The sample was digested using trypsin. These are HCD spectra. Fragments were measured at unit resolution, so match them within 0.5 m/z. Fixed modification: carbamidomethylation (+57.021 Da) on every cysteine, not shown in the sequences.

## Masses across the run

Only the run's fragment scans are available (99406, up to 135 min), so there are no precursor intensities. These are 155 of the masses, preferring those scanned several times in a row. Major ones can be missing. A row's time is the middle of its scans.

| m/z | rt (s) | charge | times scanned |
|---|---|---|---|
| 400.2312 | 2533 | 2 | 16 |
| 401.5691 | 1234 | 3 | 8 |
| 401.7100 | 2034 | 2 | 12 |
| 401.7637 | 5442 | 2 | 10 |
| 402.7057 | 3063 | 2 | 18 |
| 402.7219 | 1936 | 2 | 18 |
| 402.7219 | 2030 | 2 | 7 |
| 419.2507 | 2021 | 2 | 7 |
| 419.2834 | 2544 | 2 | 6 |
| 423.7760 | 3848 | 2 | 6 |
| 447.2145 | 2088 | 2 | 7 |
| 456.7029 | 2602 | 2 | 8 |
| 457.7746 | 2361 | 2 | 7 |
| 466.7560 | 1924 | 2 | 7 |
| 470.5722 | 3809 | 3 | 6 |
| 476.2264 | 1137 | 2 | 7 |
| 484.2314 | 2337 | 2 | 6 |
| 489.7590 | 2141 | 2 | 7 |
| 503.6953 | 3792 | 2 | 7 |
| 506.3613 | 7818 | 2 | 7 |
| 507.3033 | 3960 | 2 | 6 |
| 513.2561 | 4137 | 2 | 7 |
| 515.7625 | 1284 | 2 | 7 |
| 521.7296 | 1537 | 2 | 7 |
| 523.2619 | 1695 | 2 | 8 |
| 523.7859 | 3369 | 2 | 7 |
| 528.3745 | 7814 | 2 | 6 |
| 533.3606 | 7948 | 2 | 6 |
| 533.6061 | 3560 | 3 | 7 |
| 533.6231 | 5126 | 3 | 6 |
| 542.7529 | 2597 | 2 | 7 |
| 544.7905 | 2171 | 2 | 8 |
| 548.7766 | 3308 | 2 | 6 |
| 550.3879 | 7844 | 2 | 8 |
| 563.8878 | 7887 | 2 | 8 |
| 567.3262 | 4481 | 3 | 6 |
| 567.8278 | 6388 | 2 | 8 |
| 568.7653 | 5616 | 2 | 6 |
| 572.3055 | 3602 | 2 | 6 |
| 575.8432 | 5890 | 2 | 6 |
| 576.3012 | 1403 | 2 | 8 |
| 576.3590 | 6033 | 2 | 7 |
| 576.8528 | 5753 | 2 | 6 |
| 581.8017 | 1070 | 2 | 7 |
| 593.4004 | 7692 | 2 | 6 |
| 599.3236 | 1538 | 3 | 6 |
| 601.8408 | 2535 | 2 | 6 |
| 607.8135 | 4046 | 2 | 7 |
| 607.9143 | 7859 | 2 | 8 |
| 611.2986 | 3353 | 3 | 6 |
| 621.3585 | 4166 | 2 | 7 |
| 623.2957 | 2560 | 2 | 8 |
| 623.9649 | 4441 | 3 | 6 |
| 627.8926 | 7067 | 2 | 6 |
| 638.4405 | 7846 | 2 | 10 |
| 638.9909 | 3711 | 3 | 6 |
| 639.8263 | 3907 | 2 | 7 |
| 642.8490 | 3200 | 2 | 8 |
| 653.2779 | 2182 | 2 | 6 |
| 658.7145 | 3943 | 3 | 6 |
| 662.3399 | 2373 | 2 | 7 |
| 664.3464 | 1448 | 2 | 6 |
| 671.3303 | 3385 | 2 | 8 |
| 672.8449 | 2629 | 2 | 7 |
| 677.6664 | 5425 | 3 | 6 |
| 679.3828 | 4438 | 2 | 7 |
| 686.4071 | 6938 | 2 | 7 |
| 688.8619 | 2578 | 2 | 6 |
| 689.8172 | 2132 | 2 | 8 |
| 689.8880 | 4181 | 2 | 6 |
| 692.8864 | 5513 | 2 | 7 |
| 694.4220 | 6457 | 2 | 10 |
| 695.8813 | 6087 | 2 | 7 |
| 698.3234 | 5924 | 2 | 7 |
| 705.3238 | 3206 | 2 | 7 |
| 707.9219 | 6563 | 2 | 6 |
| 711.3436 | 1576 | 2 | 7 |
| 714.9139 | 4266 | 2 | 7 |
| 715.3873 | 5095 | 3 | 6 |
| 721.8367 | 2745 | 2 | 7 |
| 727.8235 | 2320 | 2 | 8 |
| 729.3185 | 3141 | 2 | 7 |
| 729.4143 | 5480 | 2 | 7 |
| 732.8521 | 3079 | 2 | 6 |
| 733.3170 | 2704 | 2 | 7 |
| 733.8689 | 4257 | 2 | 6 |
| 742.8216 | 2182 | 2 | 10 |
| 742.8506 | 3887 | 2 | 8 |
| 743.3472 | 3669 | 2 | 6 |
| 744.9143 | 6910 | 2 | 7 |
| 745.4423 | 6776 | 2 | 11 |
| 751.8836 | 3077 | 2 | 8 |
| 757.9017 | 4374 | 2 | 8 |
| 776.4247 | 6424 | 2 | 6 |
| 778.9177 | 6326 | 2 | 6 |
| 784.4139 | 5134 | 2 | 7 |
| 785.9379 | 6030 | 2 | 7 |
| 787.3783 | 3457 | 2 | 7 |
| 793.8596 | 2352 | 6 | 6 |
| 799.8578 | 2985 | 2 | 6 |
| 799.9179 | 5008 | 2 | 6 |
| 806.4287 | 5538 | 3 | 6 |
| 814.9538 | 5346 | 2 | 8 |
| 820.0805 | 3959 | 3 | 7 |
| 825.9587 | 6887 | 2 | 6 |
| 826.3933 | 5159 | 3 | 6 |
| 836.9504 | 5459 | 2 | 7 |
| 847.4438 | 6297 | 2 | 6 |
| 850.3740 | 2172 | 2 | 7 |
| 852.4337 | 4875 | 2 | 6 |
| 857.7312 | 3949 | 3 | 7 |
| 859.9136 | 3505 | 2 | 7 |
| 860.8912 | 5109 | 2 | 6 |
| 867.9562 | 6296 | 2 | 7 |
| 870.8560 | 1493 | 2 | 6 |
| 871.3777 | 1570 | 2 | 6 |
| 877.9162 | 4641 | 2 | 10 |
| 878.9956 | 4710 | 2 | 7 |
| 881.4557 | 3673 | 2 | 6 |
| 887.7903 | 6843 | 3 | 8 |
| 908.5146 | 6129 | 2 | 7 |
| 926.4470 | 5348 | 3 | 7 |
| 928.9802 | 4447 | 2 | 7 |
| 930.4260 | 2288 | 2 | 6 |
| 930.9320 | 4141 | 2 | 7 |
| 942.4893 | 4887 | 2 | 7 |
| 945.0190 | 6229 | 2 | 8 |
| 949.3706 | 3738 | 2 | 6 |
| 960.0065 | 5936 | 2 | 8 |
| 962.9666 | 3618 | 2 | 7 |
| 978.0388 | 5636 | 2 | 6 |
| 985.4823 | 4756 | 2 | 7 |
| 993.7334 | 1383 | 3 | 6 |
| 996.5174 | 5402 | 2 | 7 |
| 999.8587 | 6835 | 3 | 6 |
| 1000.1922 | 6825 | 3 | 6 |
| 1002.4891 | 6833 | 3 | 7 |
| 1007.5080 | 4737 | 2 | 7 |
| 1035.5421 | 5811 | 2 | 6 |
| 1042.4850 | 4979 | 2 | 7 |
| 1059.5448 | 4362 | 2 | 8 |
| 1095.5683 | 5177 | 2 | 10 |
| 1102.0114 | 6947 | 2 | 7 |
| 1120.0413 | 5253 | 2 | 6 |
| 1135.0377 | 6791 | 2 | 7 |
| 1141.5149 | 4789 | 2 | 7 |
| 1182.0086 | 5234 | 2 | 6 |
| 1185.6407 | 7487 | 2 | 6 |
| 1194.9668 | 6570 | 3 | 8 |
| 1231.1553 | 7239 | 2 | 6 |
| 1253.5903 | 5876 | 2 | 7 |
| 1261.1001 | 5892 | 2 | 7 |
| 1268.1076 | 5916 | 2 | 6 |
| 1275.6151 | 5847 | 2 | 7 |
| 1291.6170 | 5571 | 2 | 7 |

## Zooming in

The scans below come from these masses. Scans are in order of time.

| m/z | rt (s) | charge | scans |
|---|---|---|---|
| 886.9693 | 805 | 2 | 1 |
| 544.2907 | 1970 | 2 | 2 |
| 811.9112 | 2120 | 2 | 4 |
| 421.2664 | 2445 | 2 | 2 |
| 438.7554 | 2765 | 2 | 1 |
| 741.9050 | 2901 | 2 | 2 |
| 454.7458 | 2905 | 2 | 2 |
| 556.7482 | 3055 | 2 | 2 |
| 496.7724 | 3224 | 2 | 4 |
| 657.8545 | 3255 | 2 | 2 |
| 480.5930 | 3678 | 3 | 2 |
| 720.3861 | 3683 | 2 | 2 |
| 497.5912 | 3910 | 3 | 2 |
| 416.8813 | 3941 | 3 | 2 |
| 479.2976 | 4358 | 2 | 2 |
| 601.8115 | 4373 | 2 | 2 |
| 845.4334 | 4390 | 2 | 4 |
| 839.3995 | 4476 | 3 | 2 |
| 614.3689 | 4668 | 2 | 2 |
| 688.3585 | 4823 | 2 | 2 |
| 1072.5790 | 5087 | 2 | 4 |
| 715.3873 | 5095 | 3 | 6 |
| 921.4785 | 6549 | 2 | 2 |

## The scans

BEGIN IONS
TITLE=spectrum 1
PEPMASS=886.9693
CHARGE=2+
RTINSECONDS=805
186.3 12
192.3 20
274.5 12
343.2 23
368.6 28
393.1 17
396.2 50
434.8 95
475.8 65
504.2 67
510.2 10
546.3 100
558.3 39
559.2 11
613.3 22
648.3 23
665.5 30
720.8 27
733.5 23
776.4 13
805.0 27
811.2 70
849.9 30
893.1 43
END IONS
Match: no reliable match

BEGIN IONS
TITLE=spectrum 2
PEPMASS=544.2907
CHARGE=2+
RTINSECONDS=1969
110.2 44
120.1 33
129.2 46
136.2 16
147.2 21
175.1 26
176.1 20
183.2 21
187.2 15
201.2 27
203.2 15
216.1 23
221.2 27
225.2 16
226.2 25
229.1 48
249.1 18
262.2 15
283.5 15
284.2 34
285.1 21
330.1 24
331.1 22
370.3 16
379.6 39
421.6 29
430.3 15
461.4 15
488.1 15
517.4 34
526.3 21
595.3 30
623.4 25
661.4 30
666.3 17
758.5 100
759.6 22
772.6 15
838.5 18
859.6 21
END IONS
Match: VETPGGGTTLR
Confidence: 90%
Other possibilities: nothing close
Peak assignments: 758.5 -> y8; 229.1 -> b2; 379.6 -> y8 2+; 661.4 -> y7; 201.2 -> a2; 175.1 -> y1; 330.1 -> b3; 759.6 -> y8 isotope; 859.6 -> y9; 430.3 -> y9 2+

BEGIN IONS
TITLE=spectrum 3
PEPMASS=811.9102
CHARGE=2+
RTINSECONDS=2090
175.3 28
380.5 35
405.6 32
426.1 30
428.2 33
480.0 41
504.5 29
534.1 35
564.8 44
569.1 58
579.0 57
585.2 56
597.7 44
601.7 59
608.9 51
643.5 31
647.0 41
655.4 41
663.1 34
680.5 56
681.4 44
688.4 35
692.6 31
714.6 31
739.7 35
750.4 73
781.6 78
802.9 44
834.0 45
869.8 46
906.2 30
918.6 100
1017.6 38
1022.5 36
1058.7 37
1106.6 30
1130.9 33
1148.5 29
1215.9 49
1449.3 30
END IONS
Match: none found

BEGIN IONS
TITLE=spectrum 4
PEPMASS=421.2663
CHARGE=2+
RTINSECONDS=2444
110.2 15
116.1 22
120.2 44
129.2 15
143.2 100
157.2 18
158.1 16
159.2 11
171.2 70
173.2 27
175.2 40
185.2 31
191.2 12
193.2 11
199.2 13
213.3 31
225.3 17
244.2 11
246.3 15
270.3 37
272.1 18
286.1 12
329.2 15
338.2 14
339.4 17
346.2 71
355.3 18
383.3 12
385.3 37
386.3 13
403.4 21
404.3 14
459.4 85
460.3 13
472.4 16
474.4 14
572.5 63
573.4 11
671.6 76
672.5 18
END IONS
Match: AVVIIGGGR
Confidence: 99%
Other possibilities: nothing close
Peak assignments: 143.2 -> a2; 459.4 -> y5; 671.6 -> y7; 346.2 -> y4; 171.2 -> b2; 572.5 -> y6; 175.2 -> y1; 270.3 -> b3; 157.2 -> y1-H2O; 672.5 -> y7 isotope; 355.3 -> a4; 329.2 -> y4-NH3; 460.3 -> y5 isotope; 383.3 -> b4; 573.4 -> y6 isotope

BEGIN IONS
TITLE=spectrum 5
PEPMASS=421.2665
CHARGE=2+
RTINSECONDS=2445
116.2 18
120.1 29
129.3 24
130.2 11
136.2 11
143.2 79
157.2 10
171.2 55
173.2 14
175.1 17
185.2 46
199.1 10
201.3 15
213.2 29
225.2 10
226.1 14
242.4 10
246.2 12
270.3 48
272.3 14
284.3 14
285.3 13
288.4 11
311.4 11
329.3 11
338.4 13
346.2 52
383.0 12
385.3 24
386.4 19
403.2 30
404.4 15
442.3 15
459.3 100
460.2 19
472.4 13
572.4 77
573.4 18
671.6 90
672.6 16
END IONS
Same precursor as scan 4 and at about the same time. Recurring here: that scan's b2, b3, y1, y4, y5, y6 and y7.
Match: AVVIIGGGR
Confidence: 99%
Other possibilities: nothing close
Peak assignments: 459.3 -> y5; 671.6 -> y7; 143.2 -> a2; 572.4 -> y6; 171.2 -> b2; 346.2 -> y4; 270.3 -> b3; 460.2 -> y5 isotope; 573.4 -> y6 isotope; 175.1 -> y1; 672.6 -> y7 isotope; 442.3 -> y5-NH3; 157.2 -> y1-H2O

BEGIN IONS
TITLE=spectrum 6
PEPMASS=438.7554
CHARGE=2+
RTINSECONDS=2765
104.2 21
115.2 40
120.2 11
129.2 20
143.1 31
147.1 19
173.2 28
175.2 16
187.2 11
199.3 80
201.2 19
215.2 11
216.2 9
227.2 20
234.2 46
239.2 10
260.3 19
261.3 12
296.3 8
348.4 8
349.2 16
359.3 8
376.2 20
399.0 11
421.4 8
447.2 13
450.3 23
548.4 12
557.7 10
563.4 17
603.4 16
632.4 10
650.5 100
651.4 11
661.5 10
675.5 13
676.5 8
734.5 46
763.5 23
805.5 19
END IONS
Match: LLSLTDSK
Confidence: 99%
Other possibilities: nothing close
Peak assignments: 650.5 -> y6; 199.3 -> a2; 234.2 -> y2; 450.3 -> y4; 763.5 -> y7; 129.2 -> y1-H2O; 227.2 -> b2; 147.1 -> y1; 563.4 -> y5; 349.2 -> y3; 651.4 -> y6 isotope; 296.3 -> b3-H2O

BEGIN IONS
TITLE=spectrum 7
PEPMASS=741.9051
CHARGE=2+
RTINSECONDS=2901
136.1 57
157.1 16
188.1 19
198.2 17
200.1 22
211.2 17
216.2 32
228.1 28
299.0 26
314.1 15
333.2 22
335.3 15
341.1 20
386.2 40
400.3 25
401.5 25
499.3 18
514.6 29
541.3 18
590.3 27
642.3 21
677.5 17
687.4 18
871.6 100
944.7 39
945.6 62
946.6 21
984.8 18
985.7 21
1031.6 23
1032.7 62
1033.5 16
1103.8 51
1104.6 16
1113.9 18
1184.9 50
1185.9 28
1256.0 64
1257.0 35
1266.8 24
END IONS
Match: VQASLLQQTGAPNR
Confidence: 90%
Other possibilities: nothing close
Peak assignments: 871.6 -> y8; 1256.0 -> y12; 1184.9 -> y11; 386.2 -> y3 or b4; 1257.0 -> y12 isotope; 514.6 -> y5; 228.1 -> b2; 1185.9 -> y11 isotope; 200.1 -> a2; 499.3 -> b5; 984.8 -> y9; 211.2 -> b2-NH3; 157.1 -> y1-H2O

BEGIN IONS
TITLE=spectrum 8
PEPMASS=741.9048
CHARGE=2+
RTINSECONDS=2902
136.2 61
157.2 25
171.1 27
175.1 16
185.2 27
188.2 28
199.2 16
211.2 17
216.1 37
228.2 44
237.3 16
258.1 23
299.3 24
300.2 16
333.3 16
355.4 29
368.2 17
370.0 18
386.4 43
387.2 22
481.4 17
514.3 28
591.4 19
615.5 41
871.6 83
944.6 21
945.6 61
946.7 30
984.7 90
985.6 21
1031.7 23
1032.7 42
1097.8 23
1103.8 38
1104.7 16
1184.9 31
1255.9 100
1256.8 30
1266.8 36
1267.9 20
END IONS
The same precursor as scan 7 and at about the same time. The peaks in common include scan 7's b2, y8, y9, y11 and y12.
Match: VQASLLQQTGAPNR
Confidence: 99%
Other possibilities: nothing close
Peak assignments: 1255.9 -> y12; 984.7 -> y9; 871.6 -> y8; 228.2 -> b2; 386.4 -> y3 or b4; 615.5 -> y6; 1184.9 -> y11; 1256.8 -> y12 isotope; 157.2 -> y1-H2O; 299.3 -> b3; 1097.8 -> y10 or b11; 985.6 -> y9 isotope; 211.2 -> b2-NH3; 481.4 -> b5-H2O

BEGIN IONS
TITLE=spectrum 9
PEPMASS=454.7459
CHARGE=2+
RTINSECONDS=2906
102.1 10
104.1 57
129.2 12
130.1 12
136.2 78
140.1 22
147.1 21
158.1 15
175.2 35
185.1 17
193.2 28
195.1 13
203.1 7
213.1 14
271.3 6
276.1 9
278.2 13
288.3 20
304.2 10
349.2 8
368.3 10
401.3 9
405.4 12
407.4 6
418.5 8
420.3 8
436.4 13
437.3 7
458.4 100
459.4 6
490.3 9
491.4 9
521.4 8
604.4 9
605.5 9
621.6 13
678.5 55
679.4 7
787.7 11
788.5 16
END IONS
Match: ETGYGLIR
Confidence: 99%
Other possibilities: nothing close
Peak assignments: 458.4 -> y4; 136.2 -> Imm-Y; 678.5 -> y6; 175.2 -> y1; 288.3 -> b3 or y2; 158.1 -> y1-NH3; 621.6 -> y5; 102.1 -> a1; 490.3 -> b5-H2O; 401.3 -> y3; 679.4 -> y6 isotope; 203.1 -> a2; 271.3 -> y2-NH3; 459.4 -> y4 isotope

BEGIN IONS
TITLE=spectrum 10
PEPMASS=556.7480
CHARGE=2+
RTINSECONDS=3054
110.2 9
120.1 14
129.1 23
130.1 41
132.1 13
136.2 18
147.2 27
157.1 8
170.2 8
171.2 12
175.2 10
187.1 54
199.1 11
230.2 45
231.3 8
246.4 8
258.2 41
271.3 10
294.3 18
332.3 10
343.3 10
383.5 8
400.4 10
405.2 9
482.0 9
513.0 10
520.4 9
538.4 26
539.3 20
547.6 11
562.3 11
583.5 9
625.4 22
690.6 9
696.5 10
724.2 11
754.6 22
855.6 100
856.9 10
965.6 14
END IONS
Match: AWTESDEFK
Confidence: 99%
Other possibilities: nothing close
Peak assignments: 855.6 -> y7; 230.2 -> a2; 258.2 -> b2; 130.1 -> y1-NH3; 147.2 -> y1; 538.4 -> y4; 129.1 -> y1-H2O; 625.4 -> y5; 294.3 -> y2; 120.1 -> Imm-F; 520.4 -> y4-H2O

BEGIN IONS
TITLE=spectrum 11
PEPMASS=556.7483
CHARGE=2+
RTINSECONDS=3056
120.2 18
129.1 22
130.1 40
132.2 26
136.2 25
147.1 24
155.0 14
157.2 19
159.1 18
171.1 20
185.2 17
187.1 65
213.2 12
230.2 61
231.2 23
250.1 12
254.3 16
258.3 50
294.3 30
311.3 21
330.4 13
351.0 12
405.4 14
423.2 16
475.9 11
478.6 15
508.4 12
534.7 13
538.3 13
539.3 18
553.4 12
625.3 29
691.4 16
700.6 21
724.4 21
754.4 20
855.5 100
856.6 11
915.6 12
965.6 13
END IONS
Same precursor as scan 10 and at about the same time. Shared peaks include scan 10's b2, y1, y2, y4, y5 and y7.
Match: AWTESDEFK
Confidence: 99%
Other possibilities: nothing close
Peak assignments: 855.5 -> y7; 230.2 -> a2; 258.3 -> b2; 130.1 -> y1-NH3; 294.3 -> y2; 625.3 -> y5; 147.1 -> y1; 129.1 -> y1-H2O; 754.4 -> y6; 120.2 -> Imm-F; 159.1 -> Imm-W; 423.2 -> y3; 538.3 -> y4; 856.6 -> y7 isotope

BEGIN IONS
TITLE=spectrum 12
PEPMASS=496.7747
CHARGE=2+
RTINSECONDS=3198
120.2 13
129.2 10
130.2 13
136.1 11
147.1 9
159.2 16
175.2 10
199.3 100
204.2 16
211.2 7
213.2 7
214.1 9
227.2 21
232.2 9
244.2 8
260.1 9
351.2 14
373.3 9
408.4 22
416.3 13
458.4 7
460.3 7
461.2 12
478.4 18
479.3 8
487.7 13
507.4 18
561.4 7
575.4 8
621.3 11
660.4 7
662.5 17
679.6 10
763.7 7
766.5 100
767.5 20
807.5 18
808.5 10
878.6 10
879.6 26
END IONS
Match: LISGDVGFGK
Confidence: 99%
Other possibilities: nothing close
Peak assignments: 199.3 -> a2; 766.5 -> y8; 879.6 -> y9; 408.4 -> y4; 227.2 -> b2; 767.5 -> y8 isotope; 507.4 -> y5; 204.2 -> y2; 351.2 -> y3; 487.7 -> precursor-H2O 2+; 120.2 -> Imm-F; 130.2 -> y1-NH3; 679.6 -> y7; 129.2 -> y1-H2O; 147.1 -> y1; 458.4 -> a5

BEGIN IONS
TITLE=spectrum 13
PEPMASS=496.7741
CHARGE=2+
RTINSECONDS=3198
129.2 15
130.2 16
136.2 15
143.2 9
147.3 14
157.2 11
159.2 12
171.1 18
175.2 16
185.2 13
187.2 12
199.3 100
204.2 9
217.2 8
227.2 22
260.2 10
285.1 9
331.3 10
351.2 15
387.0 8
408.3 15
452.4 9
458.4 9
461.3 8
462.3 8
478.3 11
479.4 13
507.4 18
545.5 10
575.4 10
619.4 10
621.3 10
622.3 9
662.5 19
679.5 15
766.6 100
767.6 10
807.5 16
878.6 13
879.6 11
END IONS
The same precursor as scan 12 and at about the same time. Recurring here: that scan's y1, y2, y3, y4, y5, y7, y8 and y9.
Match: LISGDVGFGK
Confidence: 99%
Other possibilities: nothing close
Peak assignments: 766.6 -> y8; 199.3 -> a2; 227.2 -> b2; 507.4 -> y5; 130.2 -> y1-NH3; 408.3 -> y4; 679.5 -> y7; 129.2 -> y1-H2O; 351.2 -> y3; 147.3 -> y1; 187.2 -> y2-NH3; 879.6 -> y9; 767.6 -> y8 isotope; 204.2 -> y2; 458.4 -> a5

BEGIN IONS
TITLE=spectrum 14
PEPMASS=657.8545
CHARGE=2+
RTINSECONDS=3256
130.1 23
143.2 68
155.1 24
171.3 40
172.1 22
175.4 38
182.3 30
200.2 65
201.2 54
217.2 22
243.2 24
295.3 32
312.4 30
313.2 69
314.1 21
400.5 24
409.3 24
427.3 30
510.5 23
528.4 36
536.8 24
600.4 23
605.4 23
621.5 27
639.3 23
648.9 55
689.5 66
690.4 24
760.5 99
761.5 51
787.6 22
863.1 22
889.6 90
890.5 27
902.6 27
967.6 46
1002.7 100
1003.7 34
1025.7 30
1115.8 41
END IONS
Match: QAILEAANVTER
Confidence: 99%
Other possibilities: nothing close
Peak assignments: 1002.7 -> y9; 760.5 -> y7; 889.6 -> y8; 313.2 -> b3; 689.5 -> y6; 200.2 -> b2; 648.9 -> precursor-H2O 2+; 761.5 -> y7 isotope; 1115.8 -> y10; 175.4 -> y1; 1003.7 -> y9 isotope; 295.3 -> b3-H2O; 182.3 -> b2-H2O; 890.5 -> y8 isotope; 690.4 -> y6 isotope; 409.3 -> b4-NH3

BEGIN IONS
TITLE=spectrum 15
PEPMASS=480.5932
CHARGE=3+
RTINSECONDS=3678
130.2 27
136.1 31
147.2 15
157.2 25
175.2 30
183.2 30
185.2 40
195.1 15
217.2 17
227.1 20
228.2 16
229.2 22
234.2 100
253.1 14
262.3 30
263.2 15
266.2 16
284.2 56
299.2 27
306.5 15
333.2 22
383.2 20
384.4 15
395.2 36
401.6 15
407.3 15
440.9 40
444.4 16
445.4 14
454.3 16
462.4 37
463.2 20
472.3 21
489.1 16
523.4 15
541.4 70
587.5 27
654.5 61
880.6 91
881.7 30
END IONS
Match: NFALNPELSAVHK
Confidence: 99%
Other possibilities: nothing close
Peak assignments: 234.2 -> a2; 880.6 -> y8; 541.4 -> y5; 654.5 -> y6; 284.2 -> y2; 440.9 -> y8 2+; 262.3 -> b2; 881.7 -> y8 isotope; 130.2 -> y1-NH3; 333.2 -> b3; 383.2 -> y3; 266.2 -> y2-H2O; 489.1 -> y9-H2O 2+; 454.3 -> y4; 147.2 -> y1; 523.4 -> y5-H2O

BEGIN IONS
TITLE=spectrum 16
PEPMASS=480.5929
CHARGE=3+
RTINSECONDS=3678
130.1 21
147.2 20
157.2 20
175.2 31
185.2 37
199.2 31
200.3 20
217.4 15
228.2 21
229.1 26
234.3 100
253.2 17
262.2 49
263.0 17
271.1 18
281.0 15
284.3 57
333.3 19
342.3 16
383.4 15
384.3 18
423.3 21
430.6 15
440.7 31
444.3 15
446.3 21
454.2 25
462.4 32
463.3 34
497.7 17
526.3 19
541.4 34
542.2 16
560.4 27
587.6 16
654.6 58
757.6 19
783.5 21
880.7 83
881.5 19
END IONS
The same precursor as scan 15 and at about the same time. Recurring here: that scan's b3, y1, y2, y3, y4, y5, y8 and y8 2+.
Match: NFALNPELSAVHK
Confidence: 99%
Other possibilities: nothing close
Peak assignments: 234.3 -> a2; 880.7 -> y8; 654.6 -> y6 or y12-H2O 2+; 284.3 -> y2; 262.2 -> b2; 541.4 -> y5; 440.7 -> y8 2+; 560.4 -> b5; 454.2 -> y4; 446.3 -> b4; 783.5 -> y7; 147.2 -> y1; 333.3 -> b3; 497.7 -> y9 2+; 542.2 -> y5 isotope; 383.4 -> y3

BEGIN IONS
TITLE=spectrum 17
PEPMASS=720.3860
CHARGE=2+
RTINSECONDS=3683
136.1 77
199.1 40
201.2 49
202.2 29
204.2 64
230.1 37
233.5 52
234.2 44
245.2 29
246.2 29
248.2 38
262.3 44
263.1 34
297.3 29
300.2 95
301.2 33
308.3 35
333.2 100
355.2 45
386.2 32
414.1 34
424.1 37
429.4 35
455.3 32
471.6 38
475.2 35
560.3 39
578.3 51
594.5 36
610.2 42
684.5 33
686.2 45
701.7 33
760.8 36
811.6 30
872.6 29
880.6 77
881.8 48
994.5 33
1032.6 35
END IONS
Same neutral mass as scan 15, at another charge and at about the same time. Recurring here: scan 15's b2, b3 and y8.
Match: NFALNPELSAVHK
Confidence: 90%
Other possibilities: nothing close
Peak assignments: 333.2 -> b3; 880.6 -> y8; 881.8 -> y8 isotope; 262.3 -> b2; 234.2 -> a2; 560.3 -> b5; 994.5 -> y9; 245.2 -> b2-NH3

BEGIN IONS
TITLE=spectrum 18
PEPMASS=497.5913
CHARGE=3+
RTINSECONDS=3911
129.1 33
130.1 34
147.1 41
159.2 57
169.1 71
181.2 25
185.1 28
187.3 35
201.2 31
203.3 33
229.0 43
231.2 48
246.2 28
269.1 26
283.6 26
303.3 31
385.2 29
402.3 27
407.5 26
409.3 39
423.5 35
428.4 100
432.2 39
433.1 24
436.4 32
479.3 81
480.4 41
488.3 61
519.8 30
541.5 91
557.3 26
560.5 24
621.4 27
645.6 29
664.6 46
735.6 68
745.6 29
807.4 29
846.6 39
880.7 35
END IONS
Match: VSAVEAAQADFVQR
Confidence: 99%
Other possibilities: nothing close
Peak assignments: 735.6 -> y6; 159.2 -> a2; 664.6 -> y5; 432.2 -> y7 2+; 187.3 -> b2; 303.3 -> y2; 385.2 -> y3-NH3; 402.3 -> y3; 557.3 -> b6

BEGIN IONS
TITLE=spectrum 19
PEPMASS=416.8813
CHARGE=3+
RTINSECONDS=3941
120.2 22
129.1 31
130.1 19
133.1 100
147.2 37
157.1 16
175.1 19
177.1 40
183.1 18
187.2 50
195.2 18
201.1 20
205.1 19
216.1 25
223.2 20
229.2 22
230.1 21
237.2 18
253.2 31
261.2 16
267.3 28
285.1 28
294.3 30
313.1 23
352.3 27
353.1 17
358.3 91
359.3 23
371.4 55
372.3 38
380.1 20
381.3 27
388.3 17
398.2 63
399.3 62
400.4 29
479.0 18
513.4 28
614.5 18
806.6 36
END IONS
Match: LDTIHDFLM(+15.99)K
Confidence: 25%
Other possibilities: nothing close
Peak assignments: 147.2 -> y1; 806.6 -> y6; 129.1 -> y1-H2O; 294.3 -> y2; 229.2 -> b2; 120.2 -> Imm-F; 201.1 -> a2

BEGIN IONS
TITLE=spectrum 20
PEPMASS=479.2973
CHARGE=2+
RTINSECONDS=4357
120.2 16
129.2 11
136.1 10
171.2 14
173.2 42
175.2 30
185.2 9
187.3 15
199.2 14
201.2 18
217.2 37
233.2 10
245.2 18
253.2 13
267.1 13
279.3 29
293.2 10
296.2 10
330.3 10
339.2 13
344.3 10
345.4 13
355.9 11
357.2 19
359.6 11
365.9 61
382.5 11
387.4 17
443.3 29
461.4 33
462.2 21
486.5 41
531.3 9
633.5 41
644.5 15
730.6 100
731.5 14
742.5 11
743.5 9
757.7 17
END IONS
Match: AGVPFVVIR
Confidence: 99%
Other possibilities: nothing close
Peak assignments: 730.6 -> y6; 365.9 -> y6 2+; 633.5 -> y5; 486.5 -> y4; 175.2 -> y1; 387.4 -> y3; 120.2 -> Imm-F; 731.5 -> y6 isotope; 129.2 -> b2

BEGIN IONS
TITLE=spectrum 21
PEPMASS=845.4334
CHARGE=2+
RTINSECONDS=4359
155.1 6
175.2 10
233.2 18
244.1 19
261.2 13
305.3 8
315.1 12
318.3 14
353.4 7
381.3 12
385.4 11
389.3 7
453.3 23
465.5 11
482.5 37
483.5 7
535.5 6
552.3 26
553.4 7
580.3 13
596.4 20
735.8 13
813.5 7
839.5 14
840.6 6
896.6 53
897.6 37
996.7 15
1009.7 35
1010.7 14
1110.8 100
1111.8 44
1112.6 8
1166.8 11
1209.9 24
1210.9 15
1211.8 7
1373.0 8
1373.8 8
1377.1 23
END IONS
Match: YGPYVTLGNENPPLR
Confidence: 99%
Other possibilities: nothing close
Peak assignments: 1110.8 -> y10; 896.6 -> y8; 1111.8 -> y10 isotope; 482.5 -> y4; 897.6 -> y8 isotope; 1009.7 -> y9; 552.3 -> a5; 1209.9 -> y11; 453.3 -> a4; 596.4 -> y5; 1210.9 -> y11 isotope; 839.5 -> y7; 1010.7 -> y9 isotope; 318.3 -> b3; 580.3 -> b5; 735.8 -> y13 2+; 465.5 -> y4-NH3; 385.4 -> y3; 175.2 -> y1; 1373.0 -> y12; 1373.8 -> y12 isotope; 483.5 -> y4 isotope; 840.6 -> y7 isotope

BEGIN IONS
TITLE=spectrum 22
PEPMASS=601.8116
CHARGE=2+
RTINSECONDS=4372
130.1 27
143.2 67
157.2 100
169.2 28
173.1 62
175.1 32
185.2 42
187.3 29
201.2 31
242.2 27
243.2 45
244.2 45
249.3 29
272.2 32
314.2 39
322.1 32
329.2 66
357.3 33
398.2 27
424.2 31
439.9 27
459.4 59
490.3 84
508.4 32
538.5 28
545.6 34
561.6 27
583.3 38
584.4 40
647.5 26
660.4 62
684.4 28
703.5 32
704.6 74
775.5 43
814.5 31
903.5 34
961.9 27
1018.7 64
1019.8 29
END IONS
Match: ALGDADGLPAFR
Confidence: 99%
Other possibilities: nothing close
Peak assignments: 157.2 -> a2 or y1-H2O; 490.3 -> y4; 1018.7 -> y10; 660.4 -> y6; 775.5 -> y7; 185.2 -> b2; 357.3 -> b4; 322.1 -> y2; 175.1 -> y1; 1019.8 -> y10 isotope; 242.2 -> b3

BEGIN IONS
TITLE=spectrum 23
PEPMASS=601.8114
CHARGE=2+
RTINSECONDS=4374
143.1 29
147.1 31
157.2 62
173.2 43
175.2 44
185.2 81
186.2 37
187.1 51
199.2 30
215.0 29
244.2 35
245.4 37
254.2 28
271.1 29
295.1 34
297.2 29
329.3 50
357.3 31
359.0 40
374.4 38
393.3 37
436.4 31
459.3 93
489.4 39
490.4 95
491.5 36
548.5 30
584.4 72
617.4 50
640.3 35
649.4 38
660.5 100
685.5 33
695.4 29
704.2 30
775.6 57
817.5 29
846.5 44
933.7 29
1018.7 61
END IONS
The same precursor as scan 22 and at about the same time. Shared peaks include that scan's b2, b4, y1, y4, y6, y7 and y10.
Match: ALGDADGLPAFR
Confidence: 99%
Other possibilities: nothing close
Peak assignments: 660.5 -> y6; 490.4 -> y4; 185.2 -> b2; 157.2 -> a2 or y1-H2O; 1018.7 -> y10; 775.6 -> y7; 329.3 -> a4; 175.2 -> y1; 846.5 -> y8; 393.3 -> y3; 491.5 -> y4 isotope; 357.3 -> b4; 695.4 -> b8-H2O

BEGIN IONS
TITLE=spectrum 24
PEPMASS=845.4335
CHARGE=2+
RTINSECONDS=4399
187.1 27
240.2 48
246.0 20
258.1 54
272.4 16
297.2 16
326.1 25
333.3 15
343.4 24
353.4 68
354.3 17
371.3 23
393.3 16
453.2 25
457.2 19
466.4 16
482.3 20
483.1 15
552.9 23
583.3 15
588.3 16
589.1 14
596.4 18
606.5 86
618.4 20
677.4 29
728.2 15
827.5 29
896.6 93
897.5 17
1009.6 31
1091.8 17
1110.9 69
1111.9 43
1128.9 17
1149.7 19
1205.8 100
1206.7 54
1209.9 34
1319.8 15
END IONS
Same precursor as scan 21. Shared peaks include that scan's y4, y5, y8, y9, y10 and y11.
Match: YGPYVTLGNENPPLR
Confidence: 90%
Other possibilities: nothing close
Peak assignments: 896.6 -> y8; 1110.9 -> y10; 1111.9 -> y10 isotope; 1209.9 -> y11; 1009.6 -> y9; 453.2 -> a4; 482.3 -> y4; 596.4 -> y5; 897.5 -> y8 isotope

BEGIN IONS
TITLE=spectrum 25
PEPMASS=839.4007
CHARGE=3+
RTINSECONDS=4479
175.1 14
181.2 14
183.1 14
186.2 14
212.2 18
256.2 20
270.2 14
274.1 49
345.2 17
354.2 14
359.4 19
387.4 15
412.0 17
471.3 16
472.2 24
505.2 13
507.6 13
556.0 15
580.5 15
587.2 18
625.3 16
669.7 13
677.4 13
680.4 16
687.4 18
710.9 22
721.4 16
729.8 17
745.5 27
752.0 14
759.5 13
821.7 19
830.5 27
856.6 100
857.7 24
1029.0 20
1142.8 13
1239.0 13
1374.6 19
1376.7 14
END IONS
Match: YPFGHAGDIASADAGTQPGDVVDVR with an M+1 precursor
Confidence: 90%
Other possibilities: nothing close
Peak assignments: 856.6 -> y8; 274.1 -> y2; 830.5 -> b17 2+; 857.7 -> y8 isotope; 256.2 -> y2-H2O; 687.4 -> b14 2+; 587.2 -> y5; 471.3 -> y4-NH3; 175.1 -> y1; 759.5 -> y7

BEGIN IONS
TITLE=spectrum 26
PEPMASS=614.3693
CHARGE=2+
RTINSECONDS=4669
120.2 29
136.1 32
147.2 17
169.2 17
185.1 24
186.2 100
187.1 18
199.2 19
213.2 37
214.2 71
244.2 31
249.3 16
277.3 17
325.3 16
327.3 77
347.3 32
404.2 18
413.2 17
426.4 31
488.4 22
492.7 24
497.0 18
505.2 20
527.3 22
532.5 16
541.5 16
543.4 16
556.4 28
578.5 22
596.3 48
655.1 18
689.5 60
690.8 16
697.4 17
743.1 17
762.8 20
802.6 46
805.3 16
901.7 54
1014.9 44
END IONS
Match: NVLVLGGEVLSK
Confidence: 99%
Other possibilities: nothing close
Peak assignments: 186.2 -> a2; 327.3 -> b3; 214.2 -> b2; 689.5 -> y7; 901.7 -> y9; 596.3 -> b6; 802.6 -> y8; 1014.9 -> y10; 347.3 -> y3; 426.4 -> b4; 578.5 -> b6-H2O; 147.2 -> y1

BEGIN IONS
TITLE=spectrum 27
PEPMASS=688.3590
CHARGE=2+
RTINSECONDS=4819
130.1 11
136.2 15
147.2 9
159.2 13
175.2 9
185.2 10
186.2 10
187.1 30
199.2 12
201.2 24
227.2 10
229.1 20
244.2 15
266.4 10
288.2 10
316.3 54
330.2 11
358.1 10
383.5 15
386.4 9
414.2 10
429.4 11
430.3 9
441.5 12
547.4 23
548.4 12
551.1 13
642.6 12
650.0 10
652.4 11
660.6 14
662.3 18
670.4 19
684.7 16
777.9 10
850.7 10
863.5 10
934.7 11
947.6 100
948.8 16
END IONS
Match: ADELPTVVQEFK
Confidence: 99%
Other possibilities: nothing close
Peak assignments: 947.6 -> y8; 316.3 -> b3; 187.1 -> b2; 948.8 -> y8 isotope; 159.2 -> a2; 429.4 -> b4; 130.1 -> y1-NH3; 288.2 -> a3; 850.7 -> y7; 147.2 -> y1

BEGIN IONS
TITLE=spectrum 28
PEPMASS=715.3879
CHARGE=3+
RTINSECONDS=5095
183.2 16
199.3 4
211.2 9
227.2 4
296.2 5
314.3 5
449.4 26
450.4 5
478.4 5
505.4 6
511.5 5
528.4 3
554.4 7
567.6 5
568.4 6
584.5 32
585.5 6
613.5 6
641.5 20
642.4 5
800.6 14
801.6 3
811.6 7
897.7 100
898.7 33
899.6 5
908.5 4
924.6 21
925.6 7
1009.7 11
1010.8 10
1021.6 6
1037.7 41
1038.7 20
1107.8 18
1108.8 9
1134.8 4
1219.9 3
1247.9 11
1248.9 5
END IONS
Match: LLGGHYPEGLPLPSEPQLAR
Confidence: 90%
Other possibilities: nothing close
Peak assignments: 897.7 -> y8; 1037.7 -> b10; 898.7 -> y8 isotope; 584.5 -> y5; 449.4 -> y8 2+; 924.6 -> b9; 1038.7 -> b10 isotope; 641.5 -> b6; 1107.8 -> y10; 800.6 -> y7; 1247.9 -> b12; 1009.7 -> a10; 1010.8 -> y9; 1108.8 -> y10 isotope; 554.4 -> y10 2+; 925.6 -> b9 isotope; 585.5 -> y5 isotope; 613.5 -> a6; 642.4 -> b6 isotope; 1248.9 -> b12 isotope; 478.4 -> b5; 1134.8 -> b11; 199.3 -> a2; 801.6 -> y7 isotope

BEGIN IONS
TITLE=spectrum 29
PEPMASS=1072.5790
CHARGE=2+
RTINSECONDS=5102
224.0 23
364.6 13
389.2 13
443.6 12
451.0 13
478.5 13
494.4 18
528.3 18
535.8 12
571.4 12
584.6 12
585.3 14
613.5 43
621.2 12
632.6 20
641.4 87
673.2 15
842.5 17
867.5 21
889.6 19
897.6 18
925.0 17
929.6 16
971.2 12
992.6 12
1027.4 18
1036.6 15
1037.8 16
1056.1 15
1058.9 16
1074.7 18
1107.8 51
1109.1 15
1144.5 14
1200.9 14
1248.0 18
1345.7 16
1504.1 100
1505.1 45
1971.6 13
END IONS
Same neutral mass as scan 28, at another charge and at about the same time. The peaks in common include that scan's b5, b6, b10, b12, y5, y8 and y10.
Match: LLGGHYPEGLPLPSEPQLAR
Confidence: 90%
Other possibilities: nothing close
Peak assignments: 1504.1 -> y14; 641.4 -> b6; 1107.8 -> y10; 1505.1 -> y14 isotope; 613.5 -> a6; 867.5 -> b8; 897.6 -> y8; 1248.0 -> b12; 1037.8 -> b10; 673.2 -> b13 2+; 478.5 -> b5; 584.6 -> y5

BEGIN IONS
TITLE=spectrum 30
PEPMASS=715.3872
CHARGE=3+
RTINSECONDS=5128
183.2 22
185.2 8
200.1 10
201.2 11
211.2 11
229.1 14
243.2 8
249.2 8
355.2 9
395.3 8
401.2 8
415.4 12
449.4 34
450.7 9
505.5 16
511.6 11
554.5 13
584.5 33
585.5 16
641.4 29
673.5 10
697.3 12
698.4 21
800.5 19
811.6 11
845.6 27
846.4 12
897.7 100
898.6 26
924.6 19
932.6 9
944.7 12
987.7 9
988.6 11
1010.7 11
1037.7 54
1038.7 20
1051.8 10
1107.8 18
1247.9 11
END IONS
The same precursor as scan 28. Shared peaks include scan 28's b12, y5, y7, y8, y8 2+, y9, y10 and y10 2+.
Match: LLGGHYPEGLPLPSEPQLAR
Confidence: 90%
Other possibilities: nothing close
Peak assignments: 897.7 -> y8; 1037.7 -> b10; 449.4 -> y8 2+; 584.5 -> y5; 641.4 -> b6; 898.6 -> y8 isotope; 1038.7 -> b10 isotope; 800.5 -> y7; 924.6 -> b9; 1107.8 -> y10; 585.5 -> y5 isotope; 554.5 -> y10 2+; 1010.7 -> y9; 1247.9 -> b12; 401.2 -> y7 2+

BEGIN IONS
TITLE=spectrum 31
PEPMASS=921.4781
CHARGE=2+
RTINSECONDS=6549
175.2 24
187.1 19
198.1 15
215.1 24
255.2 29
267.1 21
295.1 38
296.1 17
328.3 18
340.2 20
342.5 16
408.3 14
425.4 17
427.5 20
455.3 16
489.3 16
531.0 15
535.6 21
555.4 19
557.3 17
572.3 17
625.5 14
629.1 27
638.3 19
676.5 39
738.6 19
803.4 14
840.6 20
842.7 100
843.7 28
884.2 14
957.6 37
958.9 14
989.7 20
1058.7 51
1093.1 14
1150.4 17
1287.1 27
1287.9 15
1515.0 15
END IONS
Match: DVLDLDLTDPASVEALR
Confidence: 90%
Other possibilities: nothing close
Peak assignments: 842.7 -> y8; 1058.7 -> y10; 957.6 -> y9; 843.7 -> y8 isotope; 215.1 -> b2; 175.2 -> y1; 187.1 -> a2; 328.3 -> b3; 425.4 -> b4-H2O; 1515.0 -> y14

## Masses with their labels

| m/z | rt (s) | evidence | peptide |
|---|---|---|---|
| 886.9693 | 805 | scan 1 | not assigned |
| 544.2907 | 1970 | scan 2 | VETPGGGTTLR |
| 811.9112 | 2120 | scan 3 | not assigned |
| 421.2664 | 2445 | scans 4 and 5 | AVVIIGGGR |
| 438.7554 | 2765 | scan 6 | LLSLTDSK |
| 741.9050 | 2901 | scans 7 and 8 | VQASLLQQTGAPNR |
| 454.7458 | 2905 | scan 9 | ETGYGLIR |
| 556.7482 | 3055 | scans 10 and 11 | AWTESDEFK |
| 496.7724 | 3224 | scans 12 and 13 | LISGDVGFGK |
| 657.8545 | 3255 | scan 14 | QAILEAANVTER |
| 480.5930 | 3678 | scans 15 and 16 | NFALNPELSAVHK |
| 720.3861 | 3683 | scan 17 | NFALNPELSAVHK |
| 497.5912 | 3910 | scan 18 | VSAVEAAQADFVQR |
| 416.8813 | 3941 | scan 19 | LDTIHDFLM(+15.99)K (only a guess) |
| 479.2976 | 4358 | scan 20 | AGVPFVVIR |
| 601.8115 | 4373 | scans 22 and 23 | ALGDADGLPAFR |
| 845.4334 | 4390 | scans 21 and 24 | YGPYVTLGNENPPLR |
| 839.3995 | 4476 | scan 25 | YPFGHAGDIASADAGTQPGDVVDVR with an M+1 precursor |
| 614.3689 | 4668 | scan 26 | NVLVLGGEVLSK |
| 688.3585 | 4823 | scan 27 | ADELPTVVQEFK |
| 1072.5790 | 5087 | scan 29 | LLGGHYPEGLPLPSEPQLAR |
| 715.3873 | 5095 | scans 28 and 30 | LLGGHYPEGLPLPSEPQLAR |
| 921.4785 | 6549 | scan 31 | DVLDLDLTDPASVEALR |